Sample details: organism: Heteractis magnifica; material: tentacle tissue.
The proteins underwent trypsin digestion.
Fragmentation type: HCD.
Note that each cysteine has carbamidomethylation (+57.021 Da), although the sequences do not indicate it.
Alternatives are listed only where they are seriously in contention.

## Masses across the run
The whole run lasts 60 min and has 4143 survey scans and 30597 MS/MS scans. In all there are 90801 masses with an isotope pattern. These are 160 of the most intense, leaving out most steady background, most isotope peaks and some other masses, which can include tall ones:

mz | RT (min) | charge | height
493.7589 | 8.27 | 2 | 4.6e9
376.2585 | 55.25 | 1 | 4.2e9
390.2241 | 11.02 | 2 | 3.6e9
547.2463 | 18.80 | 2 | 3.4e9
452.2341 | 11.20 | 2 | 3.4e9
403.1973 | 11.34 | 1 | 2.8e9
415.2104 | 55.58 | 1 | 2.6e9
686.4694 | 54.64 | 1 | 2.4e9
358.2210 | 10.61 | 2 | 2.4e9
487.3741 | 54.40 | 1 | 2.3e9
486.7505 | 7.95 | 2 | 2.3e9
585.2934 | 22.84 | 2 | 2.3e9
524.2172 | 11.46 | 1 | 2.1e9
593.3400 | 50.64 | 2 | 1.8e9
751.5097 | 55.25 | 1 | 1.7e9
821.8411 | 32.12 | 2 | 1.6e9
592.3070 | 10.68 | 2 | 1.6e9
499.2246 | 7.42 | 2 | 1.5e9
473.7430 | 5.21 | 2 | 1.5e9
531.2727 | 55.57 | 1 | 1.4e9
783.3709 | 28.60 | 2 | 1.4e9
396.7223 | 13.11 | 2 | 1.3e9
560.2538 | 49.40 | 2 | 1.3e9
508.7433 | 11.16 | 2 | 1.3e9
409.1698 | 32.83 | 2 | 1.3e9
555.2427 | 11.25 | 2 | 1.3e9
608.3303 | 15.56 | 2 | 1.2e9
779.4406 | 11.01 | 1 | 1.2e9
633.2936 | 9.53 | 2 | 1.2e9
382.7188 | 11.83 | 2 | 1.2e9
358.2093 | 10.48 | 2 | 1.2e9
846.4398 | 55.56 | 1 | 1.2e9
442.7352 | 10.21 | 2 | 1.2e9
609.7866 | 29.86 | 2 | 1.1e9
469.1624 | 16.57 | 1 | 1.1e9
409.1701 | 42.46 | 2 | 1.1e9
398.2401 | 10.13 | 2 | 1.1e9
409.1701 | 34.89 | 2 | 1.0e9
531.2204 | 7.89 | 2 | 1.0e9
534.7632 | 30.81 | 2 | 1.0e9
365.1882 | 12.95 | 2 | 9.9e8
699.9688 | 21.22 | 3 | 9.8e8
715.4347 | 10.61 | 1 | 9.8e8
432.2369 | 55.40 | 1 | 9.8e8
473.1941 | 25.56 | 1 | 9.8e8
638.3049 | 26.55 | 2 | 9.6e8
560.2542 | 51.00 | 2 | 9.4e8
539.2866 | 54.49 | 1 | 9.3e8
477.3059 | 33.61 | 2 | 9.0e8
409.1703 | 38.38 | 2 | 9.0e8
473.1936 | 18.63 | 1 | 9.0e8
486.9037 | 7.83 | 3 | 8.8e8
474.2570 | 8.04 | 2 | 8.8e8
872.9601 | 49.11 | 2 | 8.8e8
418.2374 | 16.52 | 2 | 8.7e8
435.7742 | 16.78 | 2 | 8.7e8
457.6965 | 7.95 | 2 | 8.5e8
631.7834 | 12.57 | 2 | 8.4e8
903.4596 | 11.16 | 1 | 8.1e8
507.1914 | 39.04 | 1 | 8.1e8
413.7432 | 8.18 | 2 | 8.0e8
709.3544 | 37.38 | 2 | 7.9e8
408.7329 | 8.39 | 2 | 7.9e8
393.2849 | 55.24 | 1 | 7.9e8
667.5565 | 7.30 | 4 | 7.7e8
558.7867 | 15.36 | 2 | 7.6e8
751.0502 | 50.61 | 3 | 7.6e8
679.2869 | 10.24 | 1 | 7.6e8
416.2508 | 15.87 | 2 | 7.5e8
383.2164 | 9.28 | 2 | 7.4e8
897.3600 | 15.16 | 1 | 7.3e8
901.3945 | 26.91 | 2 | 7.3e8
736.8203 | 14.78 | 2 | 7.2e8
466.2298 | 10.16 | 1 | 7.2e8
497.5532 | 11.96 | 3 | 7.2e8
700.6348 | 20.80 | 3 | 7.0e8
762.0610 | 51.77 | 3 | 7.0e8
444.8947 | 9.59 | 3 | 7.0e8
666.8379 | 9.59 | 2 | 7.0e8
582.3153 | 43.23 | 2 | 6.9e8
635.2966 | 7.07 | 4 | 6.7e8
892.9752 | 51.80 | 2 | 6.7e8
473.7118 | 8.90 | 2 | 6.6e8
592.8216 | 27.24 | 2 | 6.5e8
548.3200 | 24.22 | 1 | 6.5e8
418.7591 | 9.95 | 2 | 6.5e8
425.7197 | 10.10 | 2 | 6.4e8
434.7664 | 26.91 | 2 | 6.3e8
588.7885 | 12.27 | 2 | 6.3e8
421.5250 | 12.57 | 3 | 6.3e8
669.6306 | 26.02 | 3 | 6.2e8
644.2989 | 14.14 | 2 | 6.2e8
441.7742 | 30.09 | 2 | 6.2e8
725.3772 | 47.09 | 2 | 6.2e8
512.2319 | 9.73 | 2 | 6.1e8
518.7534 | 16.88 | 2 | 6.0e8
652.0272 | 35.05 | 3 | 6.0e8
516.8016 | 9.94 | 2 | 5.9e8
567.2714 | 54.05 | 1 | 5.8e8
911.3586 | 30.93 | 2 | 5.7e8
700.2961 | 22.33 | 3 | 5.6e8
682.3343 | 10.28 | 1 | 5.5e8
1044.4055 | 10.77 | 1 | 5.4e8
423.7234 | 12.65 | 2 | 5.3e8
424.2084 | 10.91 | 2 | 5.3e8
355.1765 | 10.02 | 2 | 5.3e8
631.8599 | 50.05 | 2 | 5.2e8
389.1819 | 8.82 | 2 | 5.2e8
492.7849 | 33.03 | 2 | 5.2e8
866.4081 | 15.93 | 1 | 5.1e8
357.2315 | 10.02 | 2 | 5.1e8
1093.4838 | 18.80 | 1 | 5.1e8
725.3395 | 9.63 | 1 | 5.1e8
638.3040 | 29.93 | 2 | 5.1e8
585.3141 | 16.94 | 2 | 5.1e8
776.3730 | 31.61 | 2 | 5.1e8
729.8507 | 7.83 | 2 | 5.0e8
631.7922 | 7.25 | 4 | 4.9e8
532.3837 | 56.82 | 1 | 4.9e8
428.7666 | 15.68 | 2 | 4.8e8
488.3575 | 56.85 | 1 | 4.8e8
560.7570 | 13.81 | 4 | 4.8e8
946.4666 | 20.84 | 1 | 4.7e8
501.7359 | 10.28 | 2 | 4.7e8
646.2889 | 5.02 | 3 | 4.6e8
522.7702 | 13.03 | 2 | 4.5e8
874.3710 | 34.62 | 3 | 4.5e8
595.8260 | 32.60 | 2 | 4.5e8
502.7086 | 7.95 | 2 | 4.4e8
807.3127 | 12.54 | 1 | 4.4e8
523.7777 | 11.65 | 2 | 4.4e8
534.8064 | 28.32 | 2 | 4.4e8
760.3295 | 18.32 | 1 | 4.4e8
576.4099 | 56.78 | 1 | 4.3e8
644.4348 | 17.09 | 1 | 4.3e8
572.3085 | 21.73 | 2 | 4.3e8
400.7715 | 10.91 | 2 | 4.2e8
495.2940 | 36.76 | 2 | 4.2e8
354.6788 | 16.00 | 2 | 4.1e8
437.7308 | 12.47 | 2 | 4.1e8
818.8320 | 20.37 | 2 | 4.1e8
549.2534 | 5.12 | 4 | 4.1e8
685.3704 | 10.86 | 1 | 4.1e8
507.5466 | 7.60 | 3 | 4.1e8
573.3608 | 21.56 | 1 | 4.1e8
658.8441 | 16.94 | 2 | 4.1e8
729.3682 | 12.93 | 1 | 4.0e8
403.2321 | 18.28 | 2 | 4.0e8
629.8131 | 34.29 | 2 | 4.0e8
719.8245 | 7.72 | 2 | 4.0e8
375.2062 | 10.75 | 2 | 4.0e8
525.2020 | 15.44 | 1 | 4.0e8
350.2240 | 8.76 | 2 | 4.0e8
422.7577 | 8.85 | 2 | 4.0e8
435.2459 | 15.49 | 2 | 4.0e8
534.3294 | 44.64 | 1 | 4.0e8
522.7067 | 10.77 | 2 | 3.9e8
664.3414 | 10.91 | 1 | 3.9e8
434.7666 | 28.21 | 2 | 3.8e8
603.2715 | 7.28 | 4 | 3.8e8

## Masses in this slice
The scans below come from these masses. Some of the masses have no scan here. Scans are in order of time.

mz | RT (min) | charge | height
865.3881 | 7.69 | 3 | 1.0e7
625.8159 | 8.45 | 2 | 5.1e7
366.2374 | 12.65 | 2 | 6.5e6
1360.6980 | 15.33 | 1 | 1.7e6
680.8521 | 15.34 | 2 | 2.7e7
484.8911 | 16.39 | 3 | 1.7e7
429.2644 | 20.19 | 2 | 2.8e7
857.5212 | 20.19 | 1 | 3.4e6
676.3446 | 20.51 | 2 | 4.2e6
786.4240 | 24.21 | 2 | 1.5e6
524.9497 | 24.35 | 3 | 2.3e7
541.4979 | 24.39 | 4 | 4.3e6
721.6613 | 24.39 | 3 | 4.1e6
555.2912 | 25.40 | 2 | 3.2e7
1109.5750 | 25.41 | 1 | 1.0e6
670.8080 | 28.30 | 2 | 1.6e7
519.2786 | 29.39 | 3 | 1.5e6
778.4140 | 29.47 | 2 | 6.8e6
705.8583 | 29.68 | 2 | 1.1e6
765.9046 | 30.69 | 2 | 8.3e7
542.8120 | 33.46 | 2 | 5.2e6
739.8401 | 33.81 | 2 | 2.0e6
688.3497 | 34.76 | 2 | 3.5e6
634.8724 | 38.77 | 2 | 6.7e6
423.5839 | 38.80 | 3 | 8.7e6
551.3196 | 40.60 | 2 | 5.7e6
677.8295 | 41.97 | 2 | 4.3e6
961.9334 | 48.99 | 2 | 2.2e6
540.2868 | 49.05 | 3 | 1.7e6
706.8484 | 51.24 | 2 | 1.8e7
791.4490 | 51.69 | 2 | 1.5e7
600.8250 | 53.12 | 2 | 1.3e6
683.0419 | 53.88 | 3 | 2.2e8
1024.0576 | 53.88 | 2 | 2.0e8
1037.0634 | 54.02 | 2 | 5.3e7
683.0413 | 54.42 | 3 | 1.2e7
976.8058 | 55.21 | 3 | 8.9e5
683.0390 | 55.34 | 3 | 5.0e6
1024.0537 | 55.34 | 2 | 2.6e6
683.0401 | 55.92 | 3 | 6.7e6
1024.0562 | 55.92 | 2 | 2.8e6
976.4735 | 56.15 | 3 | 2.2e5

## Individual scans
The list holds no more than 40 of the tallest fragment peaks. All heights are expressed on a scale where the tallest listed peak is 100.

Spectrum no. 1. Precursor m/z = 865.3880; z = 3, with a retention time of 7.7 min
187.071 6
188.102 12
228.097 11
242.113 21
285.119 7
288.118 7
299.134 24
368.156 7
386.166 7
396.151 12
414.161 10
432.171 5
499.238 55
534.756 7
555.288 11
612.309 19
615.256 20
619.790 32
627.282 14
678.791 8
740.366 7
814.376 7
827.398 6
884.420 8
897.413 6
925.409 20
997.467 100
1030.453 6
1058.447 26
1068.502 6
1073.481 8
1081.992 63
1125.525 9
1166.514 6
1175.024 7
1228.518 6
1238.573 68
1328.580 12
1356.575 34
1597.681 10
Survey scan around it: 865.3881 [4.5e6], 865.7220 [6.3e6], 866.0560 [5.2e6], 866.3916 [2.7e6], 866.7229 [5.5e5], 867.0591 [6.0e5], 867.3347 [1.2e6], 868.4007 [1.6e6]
Best match: GSTGEP[+15.9949]GNRGEP[+15.9949]GQP[+15.9949]GAP[+15.9949]GSQGPP[+15.9949]GP[+15.9949]R, 35% or GSTGEP[+15.9949]GNRGEP[+15.9949]GQP[+15.9949]GAP[+15.9949]GSQGP[+15.9949]P[+15.9949]GPR, 35% or none of these, 30%
Localization is not certain.
What each peak is (first sequence): 555.288 = y5 | 612.309 = y6 +G | 740.366 = y7 +Q | 827.398 = y8 +S | 884.420 = y9 +G | 997.467 = y10 +P[+15.9949] | 499.238 = y10++ | 1068.502 = y11 +A | 534.756 = y11++ | 1125.525 = y12 +G | 1238.573 = y13 +P[+15.9949] | 619.790 = y13++ | 1081.992 = y22++ | 1175.024 = y24++ +GE | 432.171 = b5 | 1058.447 = b11 | 1228.518 = b13 +P[+15.9949]G | 1356.575 = b14 +Q | 678.791 = b14++ | 1597.681 = b17 +P[+15.9949]GA | 1073.481 = y22-NH3++ | 1166.514 = y24-NH3++ | 228.097 = b3-H2O | 285.119 = b4-H2O | 414.161 = b5-H2O | 1030.453 = a11 | 1328.580 = a14 | 187.071 = internal GE | 242.113 = internal QP[+15.9949] | 288.118 = internal TGE | 299.134 = internal P[+15.9949]GQ | 386.166 = internal P[+15.9949]GSQ | 627.282 = internal P[+15.9949]GNRGE

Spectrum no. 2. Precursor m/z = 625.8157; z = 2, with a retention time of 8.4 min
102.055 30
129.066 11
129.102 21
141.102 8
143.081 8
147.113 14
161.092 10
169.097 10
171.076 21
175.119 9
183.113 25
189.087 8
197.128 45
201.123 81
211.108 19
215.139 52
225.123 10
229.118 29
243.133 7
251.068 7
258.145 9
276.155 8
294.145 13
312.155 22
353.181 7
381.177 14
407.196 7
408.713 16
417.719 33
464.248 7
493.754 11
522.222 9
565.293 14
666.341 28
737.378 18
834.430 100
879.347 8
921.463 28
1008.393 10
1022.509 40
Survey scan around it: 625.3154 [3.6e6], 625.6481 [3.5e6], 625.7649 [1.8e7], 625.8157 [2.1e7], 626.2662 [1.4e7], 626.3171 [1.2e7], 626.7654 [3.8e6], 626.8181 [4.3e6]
Best match: EVTSPATTTSTR, 99%
What each peak is: 175.119 = y1 +R | 464.248 = y4 +TST | 565.293 = y5 +T | 666.341 = y6 +T | 737.378 = y7 +A | 834.430 = y8 +P | 417.719 = y8++ | 921.463 = y9 +S | 1022.509 = y10 +T | 229.118 = b2 +EV | 408.713 = y8-H2O++ | 211.108 = b2-H2O | 312.155 = b3-H2O | 102.055 = a1 | 201.123 = a2 | 141.102 = internal PA-CO | 161.092 = internal TS-CO | 169.097 = internal PA | 171.076 = internal TS-H2O | 189.087 = internal TS

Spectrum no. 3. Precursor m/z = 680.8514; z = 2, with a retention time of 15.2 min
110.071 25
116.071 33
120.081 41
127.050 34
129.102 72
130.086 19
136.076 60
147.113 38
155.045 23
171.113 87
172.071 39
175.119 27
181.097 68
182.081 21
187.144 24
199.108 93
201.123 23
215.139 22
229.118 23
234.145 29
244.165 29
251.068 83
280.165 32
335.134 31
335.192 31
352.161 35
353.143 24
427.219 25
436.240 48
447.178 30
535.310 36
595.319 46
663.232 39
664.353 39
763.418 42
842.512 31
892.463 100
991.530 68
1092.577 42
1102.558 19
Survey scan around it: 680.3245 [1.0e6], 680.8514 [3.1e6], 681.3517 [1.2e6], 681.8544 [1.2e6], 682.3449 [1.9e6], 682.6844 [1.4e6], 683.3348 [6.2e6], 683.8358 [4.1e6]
Best match: GNPTVEVEVTTSK, 99%
What each peak is: 147.113 = y1 +K | 234.145 = y2 +S | 335.192 = y3 +T | 436.240 = y4 +T | 535.310 = y5 +V | 664.353 = y6 +E | 763.418 = y7 +V | 892.463 = y8 +E | 991.530 = y9 +V | 1092.577 = y10 +T | 595.319 = y11++ +P | 172.071 = b2 +GN | 129.102 = y1-H2O | 130.086 = y1-NH3 | 155.045 = b2-NH3 | 352.161 = b4-H2O | 353.143 = b4-NH3 | 171.113 = internal PT-CO | 181.097 = internal PT-H2O | 199.108 = internal PT | 201.123 = internal TV | 229.118 = internal VE | 427.219 = internal PTVE

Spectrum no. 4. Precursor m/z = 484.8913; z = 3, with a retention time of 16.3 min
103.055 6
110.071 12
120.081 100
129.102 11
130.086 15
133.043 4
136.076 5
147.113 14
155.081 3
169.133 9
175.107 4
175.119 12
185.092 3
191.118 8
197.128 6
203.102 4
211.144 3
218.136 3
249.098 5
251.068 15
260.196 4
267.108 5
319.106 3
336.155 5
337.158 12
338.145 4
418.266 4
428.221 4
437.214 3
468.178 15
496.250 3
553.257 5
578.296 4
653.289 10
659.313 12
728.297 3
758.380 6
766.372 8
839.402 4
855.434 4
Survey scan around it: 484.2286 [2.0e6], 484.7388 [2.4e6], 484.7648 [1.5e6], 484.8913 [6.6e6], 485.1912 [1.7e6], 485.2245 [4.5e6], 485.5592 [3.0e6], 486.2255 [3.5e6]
Best match: FAEHENFCSAIK, 99%
What each peak is: 147.113 = y1 +K | 260.196 = y2 +I | 418.266 = y4 +SA | 578.296 = y5 +C | 839.402 = y7 +NF | 553.257 = y9++ +HE | 728.297 = b6 | 129.102 = y1-H2O | 130.086 = y1-NH3 | 191.118 = a2 | 249.098 = internal EH-H2O | 267.108 = internal EH | 319.106 = internal CSA | 338.145 = internal AEH | 110.071 = imm(H) | 120.081 = imm(F) | 133.043 = imm(C(cam))

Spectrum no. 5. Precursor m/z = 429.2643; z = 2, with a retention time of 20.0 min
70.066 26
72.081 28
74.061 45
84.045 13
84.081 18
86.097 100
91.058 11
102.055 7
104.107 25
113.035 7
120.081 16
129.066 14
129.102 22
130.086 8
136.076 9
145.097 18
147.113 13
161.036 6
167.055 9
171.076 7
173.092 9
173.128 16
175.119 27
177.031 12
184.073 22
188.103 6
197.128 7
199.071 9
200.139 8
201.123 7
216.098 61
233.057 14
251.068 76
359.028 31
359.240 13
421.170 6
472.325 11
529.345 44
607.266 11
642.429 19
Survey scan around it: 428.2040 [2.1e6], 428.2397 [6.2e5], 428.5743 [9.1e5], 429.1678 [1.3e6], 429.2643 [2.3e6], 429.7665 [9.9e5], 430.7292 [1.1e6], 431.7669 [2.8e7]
Best match: TNIGLALR, 99%
What each peak is: 175.119 = y1 +R | 359.240 = y3 +AL | 472.325 = y4 +L | 529.345 = y5 +G | 642.429 = y6 +I | 216.098 = b2 +TN | 199.071 = b2-NH3 | 74.061 = a1 | 188.103 = a2 | 86.097 = imm(L/I)

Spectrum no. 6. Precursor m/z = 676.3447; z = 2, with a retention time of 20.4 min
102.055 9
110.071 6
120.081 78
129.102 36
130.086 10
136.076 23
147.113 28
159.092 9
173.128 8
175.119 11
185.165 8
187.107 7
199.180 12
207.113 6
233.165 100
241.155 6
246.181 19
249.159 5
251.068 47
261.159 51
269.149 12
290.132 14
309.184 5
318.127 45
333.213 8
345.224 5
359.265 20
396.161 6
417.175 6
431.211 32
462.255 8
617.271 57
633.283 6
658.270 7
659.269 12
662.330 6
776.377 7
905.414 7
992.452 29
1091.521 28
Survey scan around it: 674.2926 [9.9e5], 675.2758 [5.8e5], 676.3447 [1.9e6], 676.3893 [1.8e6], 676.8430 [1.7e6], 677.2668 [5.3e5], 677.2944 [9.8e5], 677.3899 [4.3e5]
Best match: FIVSENAEESVK, 99%
What each peak is: 147.113 = y1 +K | 246.181 = y2 +V | 333.213 = y3 +S | 462.255 = y4 +E | 662.330 = y6 +AE | 776.377 = y7 +N | 905.414 = y8 +E | 992.452 = y9 +S | 1091.521 = y10 +V | 261.159 = b2 +FI | 129.102 = y1-H2O | 130.086 = y1-NH3 | 233.165 = a2 | 187.107 = internal VS | 102.055 = imm(E) | 120.081 = imm(F)

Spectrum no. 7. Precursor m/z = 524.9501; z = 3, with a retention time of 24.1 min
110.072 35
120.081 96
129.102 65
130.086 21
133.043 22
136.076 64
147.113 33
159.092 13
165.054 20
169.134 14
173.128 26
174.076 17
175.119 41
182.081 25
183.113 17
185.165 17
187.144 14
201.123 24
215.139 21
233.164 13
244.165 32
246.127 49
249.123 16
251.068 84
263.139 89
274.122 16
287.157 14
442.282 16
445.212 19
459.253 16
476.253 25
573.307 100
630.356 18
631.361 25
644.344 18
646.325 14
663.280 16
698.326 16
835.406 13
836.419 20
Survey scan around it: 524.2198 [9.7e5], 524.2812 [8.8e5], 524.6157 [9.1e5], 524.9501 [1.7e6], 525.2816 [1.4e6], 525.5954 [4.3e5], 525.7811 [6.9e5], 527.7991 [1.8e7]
Best match: MQKEIANLAPPTMK selected as M+1, 90%
What each peak is: 147.113 = y1 +K | 476.253 = y4 +PTM | 573.307 = y5 +P | 287.157 = y5++ | 644.344 = y6 +A | 129.102 = y1-H2O | 130.086 = y1-NH3

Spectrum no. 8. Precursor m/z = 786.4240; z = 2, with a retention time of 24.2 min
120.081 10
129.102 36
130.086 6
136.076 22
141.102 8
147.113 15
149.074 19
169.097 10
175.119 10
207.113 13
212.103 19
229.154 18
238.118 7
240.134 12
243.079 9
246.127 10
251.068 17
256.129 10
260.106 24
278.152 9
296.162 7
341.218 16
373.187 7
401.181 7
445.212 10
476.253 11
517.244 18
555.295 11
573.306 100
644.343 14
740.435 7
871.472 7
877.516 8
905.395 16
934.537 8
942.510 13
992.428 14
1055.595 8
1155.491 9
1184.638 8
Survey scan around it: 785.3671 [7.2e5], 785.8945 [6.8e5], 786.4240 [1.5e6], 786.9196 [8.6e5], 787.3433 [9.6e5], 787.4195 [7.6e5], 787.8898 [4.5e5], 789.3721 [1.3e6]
Best match: MQKEIANLAPPTMK, 90%
What each peak is: 147.113 = y1 +K | 278.152 = y2 +M | 476.253 = y4 +PT | 573.306 = y5 +P | 644.343 = y6 +A | 871.472 = y8 +NL | 942.510 = y9 +A | 1055.595 = y10 +I | 1184.638 = y11 +E | 260.106 = b2 +MQ | 517.244 = b4 +KE | 129.102 = y1-H2O | 130.086 = y1-NH3 | 555.295 = y5-H2O | 243.079 = b2-NH3 | 141.102 = internal AP-CO | 169.097 = internal AP | 296.162 = internal PPT

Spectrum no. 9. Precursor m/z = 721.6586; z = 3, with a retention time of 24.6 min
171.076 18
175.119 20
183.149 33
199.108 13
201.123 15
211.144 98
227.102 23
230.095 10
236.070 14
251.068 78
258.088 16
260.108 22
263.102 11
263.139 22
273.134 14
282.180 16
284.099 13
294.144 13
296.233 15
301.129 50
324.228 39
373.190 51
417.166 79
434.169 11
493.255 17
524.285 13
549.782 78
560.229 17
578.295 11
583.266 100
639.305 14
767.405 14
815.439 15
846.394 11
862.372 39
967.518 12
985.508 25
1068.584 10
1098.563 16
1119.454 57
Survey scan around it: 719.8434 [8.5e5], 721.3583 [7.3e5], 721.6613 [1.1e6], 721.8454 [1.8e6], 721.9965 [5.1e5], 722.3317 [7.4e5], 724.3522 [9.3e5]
Best match: YHSSTSGDEMTSLKDYVSR, 90%
What each peak is: 175.119 = y1 +R | 524.285 = y4 +YVS | 639.305 = y5 +D | 767.405 = y6 +K | 967.518 = y8 +SL | 1068.584 = y9 +T | 301.129 = b2 +YH | 273.134 = a2

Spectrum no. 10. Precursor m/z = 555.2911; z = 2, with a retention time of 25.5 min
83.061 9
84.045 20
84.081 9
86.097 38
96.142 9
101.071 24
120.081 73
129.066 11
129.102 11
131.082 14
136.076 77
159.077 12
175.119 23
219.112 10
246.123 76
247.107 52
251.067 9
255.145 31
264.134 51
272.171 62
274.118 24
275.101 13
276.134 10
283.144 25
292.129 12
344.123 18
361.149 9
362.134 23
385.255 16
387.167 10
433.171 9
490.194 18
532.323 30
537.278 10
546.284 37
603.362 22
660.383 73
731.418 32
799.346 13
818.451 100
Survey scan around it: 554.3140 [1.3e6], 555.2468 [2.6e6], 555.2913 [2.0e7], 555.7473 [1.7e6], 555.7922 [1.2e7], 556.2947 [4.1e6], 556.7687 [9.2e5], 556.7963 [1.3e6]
Best match: QYSAGAFIPR, 99%
What each peak is: 175.119 = y1 +R | 272.171 = y2 +P | 385.255 = y3 +I | 532.323 = y4 +F | 603.362 = y5 +A | 660.383 = y6 +G | 731.418 = y7 +A | 818.451 = y8 +S | 292.129 = b2 +QY | 255.145 = y2-NH3 | 274.118 = b2-H2O | 275.101 = b2-NH3 | 361.149 = b3-H2O | 362.134 = b3-NH3 | 433.171 = b4-NH3 | 490.194 = b5-NH3 | 101.071 = a1 | 264.134 = a2 | 546.284 = prec-H2O++ | 129.066 = internal AG | 131.082 = internal SA-CO | 159.077 = internal SA | 219.112 = internal AF | 276.134 = internal GAF | 84.045 = imm(Q-NH3) | 86.097 = imm(L/I) | 120.081 = imm(F) | 136.076 = imm(Y)

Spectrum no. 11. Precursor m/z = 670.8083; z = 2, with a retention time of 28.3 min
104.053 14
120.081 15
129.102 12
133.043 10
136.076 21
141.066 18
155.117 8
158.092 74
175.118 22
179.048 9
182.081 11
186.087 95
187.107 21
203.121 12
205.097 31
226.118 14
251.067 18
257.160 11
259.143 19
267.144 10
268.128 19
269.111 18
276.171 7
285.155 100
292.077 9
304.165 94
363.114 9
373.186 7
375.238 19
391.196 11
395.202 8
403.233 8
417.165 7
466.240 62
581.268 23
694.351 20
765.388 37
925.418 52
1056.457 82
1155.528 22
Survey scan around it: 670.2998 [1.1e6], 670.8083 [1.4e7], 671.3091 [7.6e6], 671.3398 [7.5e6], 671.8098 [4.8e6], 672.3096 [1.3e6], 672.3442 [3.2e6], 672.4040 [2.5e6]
Best match: NAVMCAIDAGYR, 99%
What each peak is: 175.118 = y1 +R | 395.202 = y3 +GY | 466.240 = y4 +A | 581.268 = y5 +D | 694.351 = y6 +I | 765.388 = y7 +A | 925.418 = y8 +C | 1056.457 = y9 +M | 1155.528 = y10 +V | 186.087 = b2 +NA | 285.155 = b3 +V | 267.144 = b3-H2O | 268.128 = b3-NH3 | 158.092 = a2 | 257.160 = a3 | 292.077 = internal MC | 363.114 = internal MCA | 104.053 = imm(M) | 133.043 = imm(C(cam)) | 136.076 = imm(Y)

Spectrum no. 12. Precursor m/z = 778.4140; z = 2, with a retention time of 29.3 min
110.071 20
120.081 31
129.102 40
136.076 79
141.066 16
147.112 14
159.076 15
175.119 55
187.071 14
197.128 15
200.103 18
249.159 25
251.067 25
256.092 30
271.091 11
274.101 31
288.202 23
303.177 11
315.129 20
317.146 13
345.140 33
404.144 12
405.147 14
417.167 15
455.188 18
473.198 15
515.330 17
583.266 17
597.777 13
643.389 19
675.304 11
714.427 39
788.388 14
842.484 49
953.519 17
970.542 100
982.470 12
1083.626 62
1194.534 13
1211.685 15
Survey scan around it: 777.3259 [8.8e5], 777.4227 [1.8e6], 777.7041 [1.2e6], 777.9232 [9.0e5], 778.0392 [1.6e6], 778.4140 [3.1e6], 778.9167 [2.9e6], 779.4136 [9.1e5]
Best match: GTDAQIQQAQNLIR, 99%
What each peak is: 175.119 = y1 +R | 288.202 = y2 +I | 515.330 = y4 +NL | 643.389 = y5 +Q | 714.427 = y6 +A | 842.484 = y7 +Q | 970.542 = y8 +Q | 1083.626 = y9 +I | 1211.685 = y10 +Q | 159.076 = b2 +GT | 274.101 = b3 +D | 345.140 = b4 +A | 473.198 = b5 +Q | 953.519 = y8-NH3 | 141.066 = b2-H2O | 256.092 = b3-H2O | 455.188 = b5-H2O | 317.146 = a4 | 187.071 = internal DA | 200.103 = internal AQ | 315.129 = internal DAQ

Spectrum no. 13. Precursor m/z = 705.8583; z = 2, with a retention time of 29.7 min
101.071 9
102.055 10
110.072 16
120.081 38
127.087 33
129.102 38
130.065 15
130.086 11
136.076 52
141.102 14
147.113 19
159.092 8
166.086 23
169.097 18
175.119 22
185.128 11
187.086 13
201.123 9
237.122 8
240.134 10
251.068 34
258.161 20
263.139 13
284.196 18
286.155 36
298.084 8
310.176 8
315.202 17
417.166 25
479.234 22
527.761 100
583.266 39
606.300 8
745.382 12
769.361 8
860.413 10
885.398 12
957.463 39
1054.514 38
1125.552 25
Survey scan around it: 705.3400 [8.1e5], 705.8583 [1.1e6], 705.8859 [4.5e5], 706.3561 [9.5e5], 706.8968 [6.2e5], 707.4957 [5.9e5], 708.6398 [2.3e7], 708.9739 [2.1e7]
Best match: none found

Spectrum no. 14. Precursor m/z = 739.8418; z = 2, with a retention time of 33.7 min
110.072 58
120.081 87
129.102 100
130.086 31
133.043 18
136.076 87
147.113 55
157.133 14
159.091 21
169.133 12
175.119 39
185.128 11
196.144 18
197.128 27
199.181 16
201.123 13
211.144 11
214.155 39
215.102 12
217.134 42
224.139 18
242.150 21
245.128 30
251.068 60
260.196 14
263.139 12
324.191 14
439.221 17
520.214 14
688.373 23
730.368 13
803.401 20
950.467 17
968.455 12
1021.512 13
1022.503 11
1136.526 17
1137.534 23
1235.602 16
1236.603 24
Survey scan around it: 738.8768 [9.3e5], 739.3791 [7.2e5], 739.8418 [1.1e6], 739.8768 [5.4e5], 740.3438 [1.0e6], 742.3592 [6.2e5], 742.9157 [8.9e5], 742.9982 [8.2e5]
Best match: [+26.0157]-FAEHENFCSAIK, 35% or none of these, 65%
What each peak is: 147.113 = y1 +K | 260.196 = y2 +I | 968.455 = y8 | 245.128 = b2 +[+26.0157]-FA | 129.102 = y1-H2O | 130.086 = y1-NH3 | 217.134 = a2 | 110.072 = imm(H) | 120.081 = imm(F) | 133.043 = imm(C(cam))

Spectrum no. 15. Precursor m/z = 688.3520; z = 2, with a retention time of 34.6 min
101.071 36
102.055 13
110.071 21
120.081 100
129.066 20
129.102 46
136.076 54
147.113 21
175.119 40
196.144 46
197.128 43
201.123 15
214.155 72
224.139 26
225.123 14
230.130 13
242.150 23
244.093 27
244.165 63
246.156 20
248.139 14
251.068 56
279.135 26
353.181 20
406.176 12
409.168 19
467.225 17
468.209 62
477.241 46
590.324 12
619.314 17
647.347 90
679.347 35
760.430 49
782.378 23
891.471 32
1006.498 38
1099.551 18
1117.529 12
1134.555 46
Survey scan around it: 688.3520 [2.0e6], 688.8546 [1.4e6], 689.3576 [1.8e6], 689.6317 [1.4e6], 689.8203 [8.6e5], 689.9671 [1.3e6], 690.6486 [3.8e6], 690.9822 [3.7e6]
Best match: QIQDMLGIGSSAR, 99%
What each peak is: 175.119 = y1 +R | 246.156 = y2 +A | 477.241 = y5 +GSS | 590.324 = y6 +I | 647.347 = y7 +G | 760.430 = y8 +L | 891.471 = y9 +M | 1006.498 = y10 +D | 1134.555 = y11 +Q | 242.150 = b2 +QI | 1117.529 = y11-NH3 | 224.139 = b2-H2O | 225.123 = b2-NH3 | 353.181 = b3-NH3 | 467.225 = b4-H2O | 468.209 = b4-NH3 | 101.071 = a1 | 214.155 = a2 | 679.347 = prec-H2O++ | 244.093 = internal QD

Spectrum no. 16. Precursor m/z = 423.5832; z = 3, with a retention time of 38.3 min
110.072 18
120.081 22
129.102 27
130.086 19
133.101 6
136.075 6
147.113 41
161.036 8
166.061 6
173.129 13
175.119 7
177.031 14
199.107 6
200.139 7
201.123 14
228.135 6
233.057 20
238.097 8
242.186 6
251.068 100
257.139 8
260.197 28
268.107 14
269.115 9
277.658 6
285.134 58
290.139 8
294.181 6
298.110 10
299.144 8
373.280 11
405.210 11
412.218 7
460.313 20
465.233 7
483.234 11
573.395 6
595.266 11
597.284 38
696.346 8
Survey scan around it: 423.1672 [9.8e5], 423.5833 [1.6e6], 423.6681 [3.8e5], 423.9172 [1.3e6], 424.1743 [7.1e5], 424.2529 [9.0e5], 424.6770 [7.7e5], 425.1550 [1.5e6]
Best match: FHPTVNLSILK, 99%
What each peak is: 147.113 = y1 +K | 260.197 = y2 +L | 373.280 = y3 +I | 460.313 = y4 +S | 573.395 = y5 +L | 285.134 = b2 +FH | 483.234 = b4 +PT | 696.346 = b6 +VN | 129.102 = y1-H2O | 130.086 = y1-NH3 | 242.186 = y2-H2O | 257.139 = a2 | 173.129 = internal TV-CO | 199.107 = internal PT | 200.139 = internal NL-CO | 201.123 = internal TV | 228.135 = internal NL | 412.218 = internal PTVN | 110.072 = imm(H) | 120.081 = imm(F)

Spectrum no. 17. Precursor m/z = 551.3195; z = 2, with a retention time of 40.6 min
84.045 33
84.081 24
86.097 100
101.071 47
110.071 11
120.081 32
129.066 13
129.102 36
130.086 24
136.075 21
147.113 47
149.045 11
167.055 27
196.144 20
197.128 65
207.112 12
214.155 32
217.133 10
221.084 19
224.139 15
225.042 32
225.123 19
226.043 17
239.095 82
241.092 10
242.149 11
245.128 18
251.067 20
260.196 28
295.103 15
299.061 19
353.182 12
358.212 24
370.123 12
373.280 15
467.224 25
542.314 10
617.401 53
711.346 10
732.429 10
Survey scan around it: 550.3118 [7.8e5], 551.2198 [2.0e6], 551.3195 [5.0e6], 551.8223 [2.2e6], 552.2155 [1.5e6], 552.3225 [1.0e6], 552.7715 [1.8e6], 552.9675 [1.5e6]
Best match: QLQDPFLLK, 99%
What each peak is: 147.113 = y1 +K | 260.196 = y2 +L | 373.280 = y3 +L | 617.401 = y5 +PF | 732.429 = y6 +D | 242.149 = b2 +QL | 129.102 = y1-H2O | 130.086 = y1-NH3 | 224.139 = b2-H2O | 225.123 = b2-NH3 | 353.182 = b3-NH3 | 467.224 = b4-H2O | 711.346 = b6-H2O | 101.071 = a1 | 214.155 = a2 | 542.314 = prec-H2O++ | 217.133 = internal PF-CO | 245.128 = internal PF | 358.212 = internal PFL | 84.045 = imm(Q-NH3) | 84.081 = imm(K-NH3) | 86.097 = imm(L/I) | 120.081 = imm(F)

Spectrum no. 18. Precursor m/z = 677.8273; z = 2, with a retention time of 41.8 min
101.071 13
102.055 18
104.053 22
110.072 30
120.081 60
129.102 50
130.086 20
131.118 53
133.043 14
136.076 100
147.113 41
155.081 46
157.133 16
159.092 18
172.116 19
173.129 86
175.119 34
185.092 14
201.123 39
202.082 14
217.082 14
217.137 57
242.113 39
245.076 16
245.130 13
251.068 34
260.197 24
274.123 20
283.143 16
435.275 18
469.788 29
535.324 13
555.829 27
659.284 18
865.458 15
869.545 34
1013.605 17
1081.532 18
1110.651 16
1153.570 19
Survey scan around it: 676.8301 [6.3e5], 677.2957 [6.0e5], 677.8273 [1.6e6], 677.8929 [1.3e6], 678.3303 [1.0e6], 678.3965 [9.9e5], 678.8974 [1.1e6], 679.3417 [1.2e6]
Best match: LCSSDAWFQIK, 75% or none of these, 25%
What each peak is: 147.113 = y1 +K | 260.197 = y2 +I | 535.324 = y4 +FQ | 1081.532 = y9 | 274.123 = b2 +LC | 129.102 = y1-H2O | 130.086 = y1-NH3 | 101.071 = imm(Q) | 120.081 = imm(F) | 133.043 = imm(C(cam)) | 159.092 = imm(W)

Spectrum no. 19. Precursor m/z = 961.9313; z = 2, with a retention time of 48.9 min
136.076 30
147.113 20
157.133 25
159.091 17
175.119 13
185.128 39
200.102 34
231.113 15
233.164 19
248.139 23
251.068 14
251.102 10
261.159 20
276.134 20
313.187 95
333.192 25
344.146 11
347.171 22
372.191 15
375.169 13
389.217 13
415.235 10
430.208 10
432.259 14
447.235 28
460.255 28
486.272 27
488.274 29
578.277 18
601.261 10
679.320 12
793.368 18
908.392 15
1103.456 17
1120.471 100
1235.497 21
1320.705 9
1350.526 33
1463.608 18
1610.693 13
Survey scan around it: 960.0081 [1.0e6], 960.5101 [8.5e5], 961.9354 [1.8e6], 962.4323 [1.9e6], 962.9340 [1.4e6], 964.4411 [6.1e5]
Best match: LAQFLDDPDDNTMNWK, 99%
What each peak is: 147.113 = y1 +K | 333.192 = y2 +W | 447.235 = y3 +N | 578.277 = y4 +M | 679.320 = y5 +T | 793.368 = y6 +N | 908.392 = y7 +D | 1120.471 = y9 +PD | 1235.497 = y10 +D | 1350.526 = y11 +D | 1463.608 = y12 +L | 185.128 = b2 +LA | 313.187 = b3 +Q | 460.255 = b4 +F | 430.208 = y3-NH3 | 157.133 = a2 | 432.259 = a4 | 200.102 = internal AQ | 233.164 = internal FL-CO | 248.139 = internal QF-CO | 261.159 = internal FL | 276.134 = internal QF | 344.146 = internal LDD | 347.171 = internal AQF | 389.217 = internal QFL | 159.091 = imm(W)

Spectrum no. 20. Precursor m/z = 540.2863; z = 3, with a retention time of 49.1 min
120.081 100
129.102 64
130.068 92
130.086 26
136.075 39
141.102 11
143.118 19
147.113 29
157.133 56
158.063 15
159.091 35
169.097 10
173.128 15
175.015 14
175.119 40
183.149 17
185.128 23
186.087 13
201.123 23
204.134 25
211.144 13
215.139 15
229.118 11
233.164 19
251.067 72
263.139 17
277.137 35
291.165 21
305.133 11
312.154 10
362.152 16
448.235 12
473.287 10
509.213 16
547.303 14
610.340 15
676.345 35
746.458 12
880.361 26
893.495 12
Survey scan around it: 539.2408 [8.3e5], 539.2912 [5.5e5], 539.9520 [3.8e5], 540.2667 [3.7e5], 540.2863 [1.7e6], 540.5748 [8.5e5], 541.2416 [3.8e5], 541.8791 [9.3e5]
Best match: ALESLFSM[+15.9949]LHQGIR selected as M+1, 50% or none of these, 50%
What each peak is: 175.119 = y1 +R | 473.287 = y4 +QGI | 610.340 = y5 +H | 185.128 = b2 +AL | 893.495 = y8-CH4SO | 157.133 = a2 | 120.081 = imm(F)

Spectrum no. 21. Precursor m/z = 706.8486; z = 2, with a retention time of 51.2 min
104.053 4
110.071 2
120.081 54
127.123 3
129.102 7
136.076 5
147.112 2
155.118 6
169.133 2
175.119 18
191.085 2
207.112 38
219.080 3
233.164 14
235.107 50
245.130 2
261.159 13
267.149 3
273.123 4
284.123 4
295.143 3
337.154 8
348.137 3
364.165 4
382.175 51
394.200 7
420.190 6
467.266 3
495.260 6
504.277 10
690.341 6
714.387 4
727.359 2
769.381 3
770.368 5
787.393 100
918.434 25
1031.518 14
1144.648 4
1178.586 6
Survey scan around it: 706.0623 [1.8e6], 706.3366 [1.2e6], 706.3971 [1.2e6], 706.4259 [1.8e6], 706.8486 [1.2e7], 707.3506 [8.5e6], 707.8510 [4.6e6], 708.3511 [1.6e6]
Best match: SFFLMPGESLER, 99%
What each peak is: 175.119 = y1 +R | 504.277 = y4 +SLE | 690.341 = y6 +GE | 787.393 = y7 +P | 394.200 = y7++ | 918.434 = y8 +M | 1031.518 = y9 +L | 1178.586 = y10 +F | 235.107 = b2 +SF | 382.175 = b3 +F | 495.260 = b4 +L | 769.381 = y7-H2O | 770.368 = y7-NH3 | 364.165 = b3-H2O | 207.112 = a2 | 467.266 = a4 | 233.164 = internal FL-CO | 245.130 = internal LM | 261.159 = internal FL | 267.149 = internal FF-CO | 284.123 = internal PGE | 295.143 = internal FF | 104.053 = imm(M) | 120.081 = imm(F)

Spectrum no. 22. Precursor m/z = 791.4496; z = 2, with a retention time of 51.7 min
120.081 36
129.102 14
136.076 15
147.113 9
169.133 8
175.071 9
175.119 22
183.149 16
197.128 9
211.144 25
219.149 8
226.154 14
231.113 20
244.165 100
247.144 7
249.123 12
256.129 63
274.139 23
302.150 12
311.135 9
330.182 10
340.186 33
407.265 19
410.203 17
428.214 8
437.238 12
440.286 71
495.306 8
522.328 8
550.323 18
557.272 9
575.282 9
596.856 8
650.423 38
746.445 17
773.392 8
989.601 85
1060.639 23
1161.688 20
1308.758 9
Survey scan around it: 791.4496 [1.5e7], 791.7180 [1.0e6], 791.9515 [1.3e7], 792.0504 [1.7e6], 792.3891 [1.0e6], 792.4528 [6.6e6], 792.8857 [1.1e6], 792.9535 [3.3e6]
Best match: SSVFTAPLEPIPVPK, 99%
What each peak is: 147.113 = y1 +K | 244.165 = y2 +P | 440.286 = y4 +PV | 650.423 = y6 +PI | 989.601 = y9 +PLE | 495.306 = y9++ | 1060.639 = y10 +A | 1161.688 = y11 +T | 1308.758 = y12 +F | 175.071 = b2 +SS | 274.139 = b3 +V | 129.102 = y1-H2O | 226.154 = y2-H2O | 256.129 = b3-H2O | 575.282 = b6-H2O | 169.133 = internal PV-CO | 183.149 = internal PL-CO | 197.128 = internal PV | 211.144 = internal PL | 219.149 = internal VF-CO | 231.113 = internal FT-H2O | 247.144 = internal VF | 249.123 = internal FT | 340.186 = internal PLE | 407.265 = internal PIPV | 437.238 = internal PLEP | 550.323 = internal PLEPI | 120.081 = imm(F)

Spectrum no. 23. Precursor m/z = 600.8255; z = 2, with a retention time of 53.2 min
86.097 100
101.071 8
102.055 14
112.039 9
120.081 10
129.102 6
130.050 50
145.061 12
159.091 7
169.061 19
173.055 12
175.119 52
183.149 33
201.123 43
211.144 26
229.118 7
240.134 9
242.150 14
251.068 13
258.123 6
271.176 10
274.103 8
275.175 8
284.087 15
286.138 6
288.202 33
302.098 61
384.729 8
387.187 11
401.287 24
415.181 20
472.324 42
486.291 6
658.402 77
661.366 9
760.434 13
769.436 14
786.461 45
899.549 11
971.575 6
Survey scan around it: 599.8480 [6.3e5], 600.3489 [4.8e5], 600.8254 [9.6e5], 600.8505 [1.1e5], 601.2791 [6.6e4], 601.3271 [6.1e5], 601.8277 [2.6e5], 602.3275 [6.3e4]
Best match: [+42.0106]-SGDLQWAIIR, 99%
What each peak is: 175.119 = y1 +R | 288.202 = y2 +I | 401.287 = y3 +I | 472.324 = y4 +A | 658.402 = y5 +W | 786.461 = y6 +Q | 899.549 = y7 +L | 130.050 = b1 +[+42.0106]-S | 302.098 = b3 +GD | 415.181 = b4 +L | 271.176 = y2-NH3 | 769.436 = y6-NH3 | 169.061 = b2-H2O | 284.087 = b3-H2O | 102.055 = a1 | 274.103 = a3 | 387.187 = a4 | 145.061 = internal GD-CO | 173.055 = internal GD | 201.123 = internal DL-CO | 229.118 = internal DL | 242.150 = internal LQ | 258.123 = internal WA | 286.138 = internal GDL | 86.097 = imm(L/I) | 101.071 = imm(Q) | 159.091 = imm(W)

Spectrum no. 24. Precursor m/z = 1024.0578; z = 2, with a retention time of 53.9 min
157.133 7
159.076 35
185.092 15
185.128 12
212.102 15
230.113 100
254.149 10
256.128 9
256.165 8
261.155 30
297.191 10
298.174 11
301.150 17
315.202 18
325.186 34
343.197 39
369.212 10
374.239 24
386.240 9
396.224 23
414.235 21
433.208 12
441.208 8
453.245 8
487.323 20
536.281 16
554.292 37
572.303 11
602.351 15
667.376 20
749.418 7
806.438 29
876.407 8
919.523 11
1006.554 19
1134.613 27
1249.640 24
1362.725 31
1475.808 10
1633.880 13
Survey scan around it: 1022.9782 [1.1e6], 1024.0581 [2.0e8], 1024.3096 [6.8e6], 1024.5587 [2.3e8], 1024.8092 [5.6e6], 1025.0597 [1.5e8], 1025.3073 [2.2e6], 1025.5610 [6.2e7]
Best match: SAALAGTIIDGASLGFDILNK, 99%
What each peak is: 261.155 = y2 +NK | 374.239 = y3 +L | 487.323 = y4 +I | 602.351 = y5 +D | 749.418 = y6 +F | 806.438 = y7 +G | 919.523 = y8 +L | 1006.554 = y9 +S | 1134.613 = y11 +GA | 1249.640 = y12 +D | 1362.725 = y13 +I | 1475.808 = y14 +I | 1633.880 = y16 +GT | 159.076 = b2 +SA | 230.113 = b3 +A | 343.197 = b4 +L | 414.235 = b5 +A | 572.303 = b7 +GT | 212.102 = b3-H2O | 325.186 = b4-H2O | 396.224 = b5-H2O | 453.245 = b6-H2O | 554.292 = b7-H2O | 667.376 = b8-H2O | 315.202 = a4 | 386.240 = a5 | 157.133 = internal AL-CO | 185.128 = internal AL | 256.165 = internal AAL | 433.208 = internal LGFD

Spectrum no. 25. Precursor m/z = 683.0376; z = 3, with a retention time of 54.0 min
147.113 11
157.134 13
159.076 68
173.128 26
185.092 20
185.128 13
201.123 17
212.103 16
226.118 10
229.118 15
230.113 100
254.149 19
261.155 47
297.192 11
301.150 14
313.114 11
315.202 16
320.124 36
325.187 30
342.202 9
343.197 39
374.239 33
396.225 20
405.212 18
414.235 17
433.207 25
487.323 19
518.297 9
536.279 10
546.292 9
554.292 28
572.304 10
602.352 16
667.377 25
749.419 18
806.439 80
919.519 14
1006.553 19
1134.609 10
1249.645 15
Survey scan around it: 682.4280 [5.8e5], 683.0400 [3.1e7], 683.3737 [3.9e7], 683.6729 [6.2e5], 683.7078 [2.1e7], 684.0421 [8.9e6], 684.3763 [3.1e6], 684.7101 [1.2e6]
The same neutral mass as scan 24, in a different charge state and at about the same time. The peaks in common include scan 24's y4, y5, y6, y7, y8, y9, y11 and y12.
Best match: SAALAGTIIDGASLGFDILNK, 90%
What each peak is: 147.113 = y1 +K | 261.155 = y2 +N | 374.239 = y3 +L | 487.323 = y4 +I | 602.352 = y5 +D | 749.419 = y6 +F | 806.439 = y7 +G | 919.519 = y8 +L | 1006.553 = y9 +S | 1134.609 = y11 +GA | 1249.645 = y12 +D | 159.076 = b2 +SA | 230.113 = b3 +A | 343.197 = b4 +L | 414.235 = b5 +A | 572.304 = b7 +GT | 212.103 = b3-H2O | 325.187 = b4-H2O | 396.225 = b5-H2O | 554.292 = b7-H2O | 667.377 = b8-H2O | 315.202 = a4 | 157.134 = internal AL-CO | 173.128 = internal SL-CO | 185.128 = internal AL | 201.123 = internal SL | 229.118 = internal ID | 320.124 = internal GFD | 342.202 = internal IID | 405.212 = internal SLGF | 433.207 = internal LGFD

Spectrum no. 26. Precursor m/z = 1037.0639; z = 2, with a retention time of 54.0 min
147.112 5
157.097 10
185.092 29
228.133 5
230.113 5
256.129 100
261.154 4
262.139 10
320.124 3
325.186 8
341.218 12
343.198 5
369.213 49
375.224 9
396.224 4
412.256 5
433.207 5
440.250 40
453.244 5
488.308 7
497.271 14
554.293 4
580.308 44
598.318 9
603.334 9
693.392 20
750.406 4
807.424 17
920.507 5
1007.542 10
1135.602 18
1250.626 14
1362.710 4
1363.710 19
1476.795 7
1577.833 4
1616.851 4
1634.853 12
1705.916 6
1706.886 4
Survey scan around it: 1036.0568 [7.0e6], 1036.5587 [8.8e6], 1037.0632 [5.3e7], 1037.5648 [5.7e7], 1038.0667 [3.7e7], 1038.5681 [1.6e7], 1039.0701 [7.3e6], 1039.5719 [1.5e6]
Best match: [+26.0157]-SAALAGTIIDGASLGFDILNK, 40% or none of these, 60%
What each peak is: 147.112 = y1 +K | 261.154 = y2 +N | 185.092 = b2 +[+26.0157]-SA | 256.129 = b3 +A | 369.213 = b4 +L | 440.250 = b5 +A | 497.271 = b6 +G | 598.318 = b7 +T | 1616.851 = y16-NH3 | 580.308 = b7-H2O | 693.392 = b8-H2O | 157.097 = a2 | 228.133 = a3 | 341.218 = a4 | 412.256 = a5 | 230.113 = internal AGT | 320.124 = internal GFD | 343.198 = internal LAGT | 433.207 = internal LGFD

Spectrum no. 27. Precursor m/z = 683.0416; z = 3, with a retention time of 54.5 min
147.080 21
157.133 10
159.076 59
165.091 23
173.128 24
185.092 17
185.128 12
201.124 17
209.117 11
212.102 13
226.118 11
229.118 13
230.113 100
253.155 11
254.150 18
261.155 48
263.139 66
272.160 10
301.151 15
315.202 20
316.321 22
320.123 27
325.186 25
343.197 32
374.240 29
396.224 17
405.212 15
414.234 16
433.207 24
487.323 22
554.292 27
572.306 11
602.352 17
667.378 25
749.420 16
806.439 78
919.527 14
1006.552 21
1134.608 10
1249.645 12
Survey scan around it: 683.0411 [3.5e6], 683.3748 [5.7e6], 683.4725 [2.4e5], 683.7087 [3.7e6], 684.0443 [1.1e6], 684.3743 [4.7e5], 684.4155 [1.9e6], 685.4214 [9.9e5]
Same neutral mass as scan 24, in a different charge state. Shared peaks include that scan's y4, y5, y6, y7, y8, y9, y11 and y12.
Best match: SAALAGTIIDGASLGFDILNK, 99%
What each peak is: 261.155 = y2 +NK | 374.240 = y3 +L | 487.323 = y4 +I | 602.352 = y5 +D | 749.420 = y6 +F | 806.439 = y7 +G | 919.527 = y8 +L | 1006.552 = y9 +S | 1134.608 = y11 +GA | 1249.645 = y12 +D | 159.076 = b2 +SA | 230.113 = b3 +A | 343.197 = b4 +L | 414.234 = b5 +A | 572.306 = b7 +GT | 212.102 = b3-H2O | 325.186 = b4-H2O | 396.224 = b5-H2O | 554.292 = b7-H2O | 667.378 = b8-H2O | 315.202 = a4 | 157.133 = internal AL-CO | 173.128 = internal SL-CO | 185.128 = internal AL | 201.124 = internal SL | 229.118 = internal ID | 254.150 = internal GTI-H2O | 272.160 = internal GTI | 320.123 = internal GFD | 405.212 = internal SLGF | 433.207 = internal LGFD

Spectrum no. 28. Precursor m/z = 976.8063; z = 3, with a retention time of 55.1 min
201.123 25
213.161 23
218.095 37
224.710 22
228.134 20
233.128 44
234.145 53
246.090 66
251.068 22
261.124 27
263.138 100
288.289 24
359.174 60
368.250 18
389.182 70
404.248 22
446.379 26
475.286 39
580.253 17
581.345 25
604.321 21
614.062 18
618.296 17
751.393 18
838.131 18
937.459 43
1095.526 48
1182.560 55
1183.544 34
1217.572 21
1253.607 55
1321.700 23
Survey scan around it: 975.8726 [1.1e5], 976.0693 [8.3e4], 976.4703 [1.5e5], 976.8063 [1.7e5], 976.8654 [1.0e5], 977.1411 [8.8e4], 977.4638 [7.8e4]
Best match: NMITGTSQADCAVLIVASGTGEFEAGISK selected as M+1, 55% or NMITGTSQ[+0.9840]ADCAVLIVASGTGEFEAGISK, 35%
The extra dalton could be deamidation or an isotope peak.
What each peak is (first sequence): 234.145 = y2 +SK | 404.248 = y4 +GI | 475.286 = y5 +A | 604.321 = y6 +E | 751.393 = y7 +F | 937.459 = y9 +GE | 1095.526 = y11 +GT | 1182.560 = y12 +S | 1253.607 = y13 +A | 246.090 = b2 +NM | 359.174 = b3 +I | 618.296 = b6 +TGT | 218.095 = a2 | 201.123 = internal IS | 213.161 = internal VL

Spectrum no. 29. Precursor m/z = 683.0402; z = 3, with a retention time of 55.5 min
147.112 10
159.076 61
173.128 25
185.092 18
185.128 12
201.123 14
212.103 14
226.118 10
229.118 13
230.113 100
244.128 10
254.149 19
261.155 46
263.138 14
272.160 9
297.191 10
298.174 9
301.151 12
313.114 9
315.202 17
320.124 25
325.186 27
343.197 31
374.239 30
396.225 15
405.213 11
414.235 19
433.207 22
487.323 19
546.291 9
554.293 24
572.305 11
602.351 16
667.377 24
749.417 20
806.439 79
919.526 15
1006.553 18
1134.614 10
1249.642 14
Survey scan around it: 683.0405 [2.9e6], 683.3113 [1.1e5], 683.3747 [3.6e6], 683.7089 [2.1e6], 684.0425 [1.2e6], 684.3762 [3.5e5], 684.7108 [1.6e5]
Same neutral mass as scan 24, in a different charge state, but 2 min later. Recurring here: that scan's y4, y5, y6, y7, y8, y9, y11 and y12.
Best match: SAALAGTIIDGASLGFDILNK, 99%
What each peak is: 147.112 = y1 +K | 261.155 = y2 +N | 374.239 = y3 +L | 487.323 = y4 +I | 602.351 = y5 +D | 749.417 = y6 +F | 806.439 = y7 +G | 919.526 = y8 +L | 1006.553 = y9 +S | 1134.614 = y11 +GA | 1249.642 = y12 +D | 159.076 = b2 +SA | 230.113 = b3 +A | 343.197 = b4 +L | 414.235 = b5 +A | 572.305 = b7 +GT | 244.128 = y2-NH3 | 212.103 = b3-H2O | 325.186 = b4-H2O | 396.225 = b5-H2O | 554.293 = b7-H2O | 667.377 = b8-H2O | 315.202 = a4 | 173.128 = internal SL-CO | 185.128 = internal AL | 201.123 = internal SL | 229.118 = internal ID | 254.149 = internal GTI-H2O | 272.160 = internal GTI | 320.124 = internal GFD | 405.213 = internal SLGF | 433.207 = internal LGFD

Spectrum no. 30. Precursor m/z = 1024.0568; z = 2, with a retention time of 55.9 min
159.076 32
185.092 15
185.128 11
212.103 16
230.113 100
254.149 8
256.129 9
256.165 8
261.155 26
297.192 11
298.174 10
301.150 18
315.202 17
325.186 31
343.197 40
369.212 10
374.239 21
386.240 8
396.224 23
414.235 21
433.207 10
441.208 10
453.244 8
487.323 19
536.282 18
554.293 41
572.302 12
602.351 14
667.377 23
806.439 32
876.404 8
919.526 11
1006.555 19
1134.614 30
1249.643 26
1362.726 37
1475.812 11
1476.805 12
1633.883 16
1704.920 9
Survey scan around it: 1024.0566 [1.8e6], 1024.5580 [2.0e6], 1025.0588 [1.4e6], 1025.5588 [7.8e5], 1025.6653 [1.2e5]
Same neutral mass as scan 29, at another charge and at about the same time. Recurring here: that scan's y3, y4, y5, y7, y8, y9, y11 and y12.
Best match: SAALAGTIIDGASLGFDILNK, 99%
What each peak is: 261.155 = y2 +NK | 374.239 = y3 +L | 487.323 = y4 +I | 602.351 = y5 +D | 806.439 = y7 +GF | 919.526 = y8 +L | 1006.555 = y9 +S | 1134.614 = y11 +GA | 1249.643 = y12 +D | 1362.726 = y13 +I | 1475.812 = y14 +I | 1633.883 = y16 +GT | 1704.920 = y17 +A | 159.076 = b2 +SA | 230.113 = b3 +A | 343.197 = b4 +L | 414.235 = b5 +A | 572.302 = b7 +GT | 212.103 = b3-H2O | 325.186 = b4-H2O | 396.224 = b5-H2O | 453.244 = b6-H2O | 554.293 = b7-H2O | 667.377 = b8-H2O | 315.202 = a4 | 386.240 = a5 | 185.128 = internal AL | 256.165 = internal AAL | 433.207 = internal LGFD | 1476.805 = y14 13C

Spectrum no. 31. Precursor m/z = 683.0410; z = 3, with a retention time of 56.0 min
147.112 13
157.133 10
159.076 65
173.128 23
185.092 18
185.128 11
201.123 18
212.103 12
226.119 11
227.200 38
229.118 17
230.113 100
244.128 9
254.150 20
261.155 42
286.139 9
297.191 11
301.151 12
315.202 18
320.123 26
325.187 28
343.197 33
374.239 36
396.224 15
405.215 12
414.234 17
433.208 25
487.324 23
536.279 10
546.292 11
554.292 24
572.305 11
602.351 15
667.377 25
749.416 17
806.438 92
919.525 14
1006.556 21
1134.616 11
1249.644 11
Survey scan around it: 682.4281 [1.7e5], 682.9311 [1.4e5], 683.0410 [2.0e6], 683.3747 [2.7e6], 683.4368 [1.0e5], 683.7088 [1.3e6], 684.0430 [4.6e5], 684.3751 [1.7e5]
The same neutral mass as scan 24, at another charge, but 2 min later. The peaks in common include scan 24's y4, y5, y6, y7, y8, y9, y11 and y12.
Best match: SAALAGTIIDGASLGFDILNK, 99%
What each peak is: 147.112 = y1 +K | 261.155 = y2 +N | 374.239 = y3 +L | 487.324 = y4 +I | 602.351 = y5 +D | 749.416 = y6 +F | 806.438 = y7 +G | 919.525 = y8 +L | 1006.556 = y9 +S | 1134.616 = y11 +GA | 1249.644 = y12 +D | 159.076 = b2 +SA | 230.113 = b3 +A | 343.197 = b4 +L | 414.234 = b5 +A | 572.305 = b7 +GT | 244.128 = y2-NH3 | 212.103 = b3-H2O | 325.187 = b4-H2O | 396.224 = b5-H2O | 554.292 = b7-H2O | 667.377 = b8-H2O | 315.202 = a4 | 157.133 = internal AL-CO | 173.128 = internal SL-CO | 185.128 = internal AL | 201.123 = internal SL | 229.118 = internal ID | 286.139 = internal IDG | 320.123 = internal GFD | 405.215 = internal SLGF | 433.208 = internal LGFD

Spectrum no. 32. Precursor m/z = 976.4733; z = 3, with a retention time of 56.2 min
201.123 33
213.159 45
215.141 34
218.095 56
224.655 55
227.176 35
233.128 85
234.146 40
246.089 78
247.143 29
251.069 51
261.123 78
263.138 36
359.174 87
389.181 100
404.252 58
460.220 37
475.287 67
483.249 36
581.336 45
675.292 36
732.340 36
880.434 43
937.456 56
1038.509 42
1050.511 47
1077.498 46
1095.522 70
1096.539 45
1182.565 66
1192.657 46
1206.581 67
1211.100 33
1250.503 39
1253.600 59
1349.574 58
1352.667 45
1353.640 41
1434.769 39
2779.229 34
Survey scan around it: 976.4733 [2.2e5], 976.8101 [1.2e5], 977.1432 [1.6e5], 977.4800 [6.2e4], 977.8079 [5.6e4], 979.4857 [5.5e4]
Best match: NMITGTSQADCAVLIVASGTGEFEAGISK, 99%
What each peak is: 234.146 = y2 +SK | 404.252 = y4 +GI | 475.287 = y5 +A | 880.434 = y8 +EFE | 937.456 = y9 +G | 1038.509 = y10 +T | 1095.522 = y11 +G | 1182.565 = y12 +S | 1253.600 = y13 +A | 1352.667 = y14 +V | 246.089 = b2 +NM | 359.174 = b3 +I | 460.220 = b4 +T | 1250.503 = b12 | 1349.574 = b13 +V | 218.095 = a2 | 201.123 = internal IS | 213.159 = internal VL | 227.176 = internal LI

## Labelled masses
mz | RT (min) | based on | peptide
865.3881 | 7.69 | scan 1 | GSTGEP[+15.9949]GNRGEP[+15.9949]GQP[+15.9949]GAP[+15.9949]GSQGPP[+15.9949]GP[+15.9949]R (only a guess)
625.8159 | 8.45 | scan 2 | EVTSPATTTSTR
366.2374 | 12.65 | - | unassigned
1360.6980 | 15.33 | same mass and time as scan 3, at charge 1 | GNPTVEVEVTTSK
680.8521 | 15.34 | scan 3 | GNPTVEVEVTTSK
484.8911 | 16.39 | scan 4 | FAEHENFCSAIK
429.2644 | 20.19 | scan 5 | TNIGLALR
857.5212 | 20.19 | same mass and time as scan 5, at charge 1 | TNIGLALR
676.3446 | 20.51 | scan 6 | FIVSENAEESVK
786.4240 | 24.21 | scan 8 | MQKEIANLAPPTMK
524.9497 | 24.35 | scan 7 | MQKEIANLAPPTMK selected as M+1
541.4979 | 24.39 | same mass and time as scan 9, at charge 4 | YHSSTSGDEMTSLKDYVSR
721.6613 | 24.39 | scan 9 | YHSSTSGDEMTSLKDYVSR
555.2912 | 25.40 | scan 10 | QYSAGAFIPR
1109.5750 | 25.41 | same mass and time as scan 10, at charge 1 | QYSAGAFIPR
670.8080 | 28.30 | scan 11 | NAVMCAIDAGYR
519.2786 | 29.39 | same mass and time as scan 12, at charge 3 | GTDAQIQQAQNLIR
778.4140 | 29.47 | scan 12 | GTDAQIQQAQNLIR
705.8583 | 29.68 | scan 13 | unassigned
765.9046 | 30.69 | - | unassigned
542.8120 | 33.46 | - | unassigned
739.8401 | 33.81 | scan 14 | [+26.0157]-FAEHENFCSAIK (only a guess)
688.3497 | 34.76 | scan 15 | QIQDMLGIGSSAR
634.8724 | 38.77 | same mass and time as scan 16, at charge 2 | FHPTVNLSILK
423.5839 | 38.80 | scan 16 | FHPTVNLSILK
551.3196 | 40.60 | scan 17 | QLQDPFLLK
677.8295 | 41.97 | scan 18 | LCSSDAWFQIK (uncertain)
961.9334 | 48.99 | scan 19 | LAQFLDDPDDNTMNWK
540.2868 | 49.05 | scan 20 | ALESLFSM[+15.9949]LHQGIR selected as M+1 (uncertain)
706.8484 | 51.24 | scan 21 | SFFLMPGESLER
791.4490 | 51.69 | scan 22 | SSVFTAPLEPIPVPK
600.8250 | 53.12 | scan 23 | [+42.0106]-SGDLQWAIIR
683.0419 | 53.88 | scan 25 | SAALAGTIIDGASLGFDILNK
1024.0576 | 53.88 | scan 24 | SAALAGTIIDGASLGFDILNK
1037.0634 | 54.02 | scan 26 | [+26.0157]-SAALAGTIIDGASLGFDILNK (only a guess)
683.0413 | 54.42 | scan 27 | SAALAGTIIDGASLGFDILNK
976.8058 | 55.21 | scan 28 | NMITGTSQADCAVLIVASGTGEFEAGISK selected as M+1 (uncertain)
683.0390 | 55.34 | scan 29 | SAALAGTIIDGASLGFDILNK
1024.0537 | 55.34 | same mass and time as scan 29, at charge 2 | SAALAGTIIDGASLGFDILNK
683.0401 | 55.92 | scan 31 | SAALAGTIIDGASLGFDILNK
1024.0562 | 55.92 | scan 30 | SAALAGTIIDGASLGFDILNK
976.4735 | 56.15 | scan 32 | NMITGTSQADCAVLIVASGTGEFEAGISK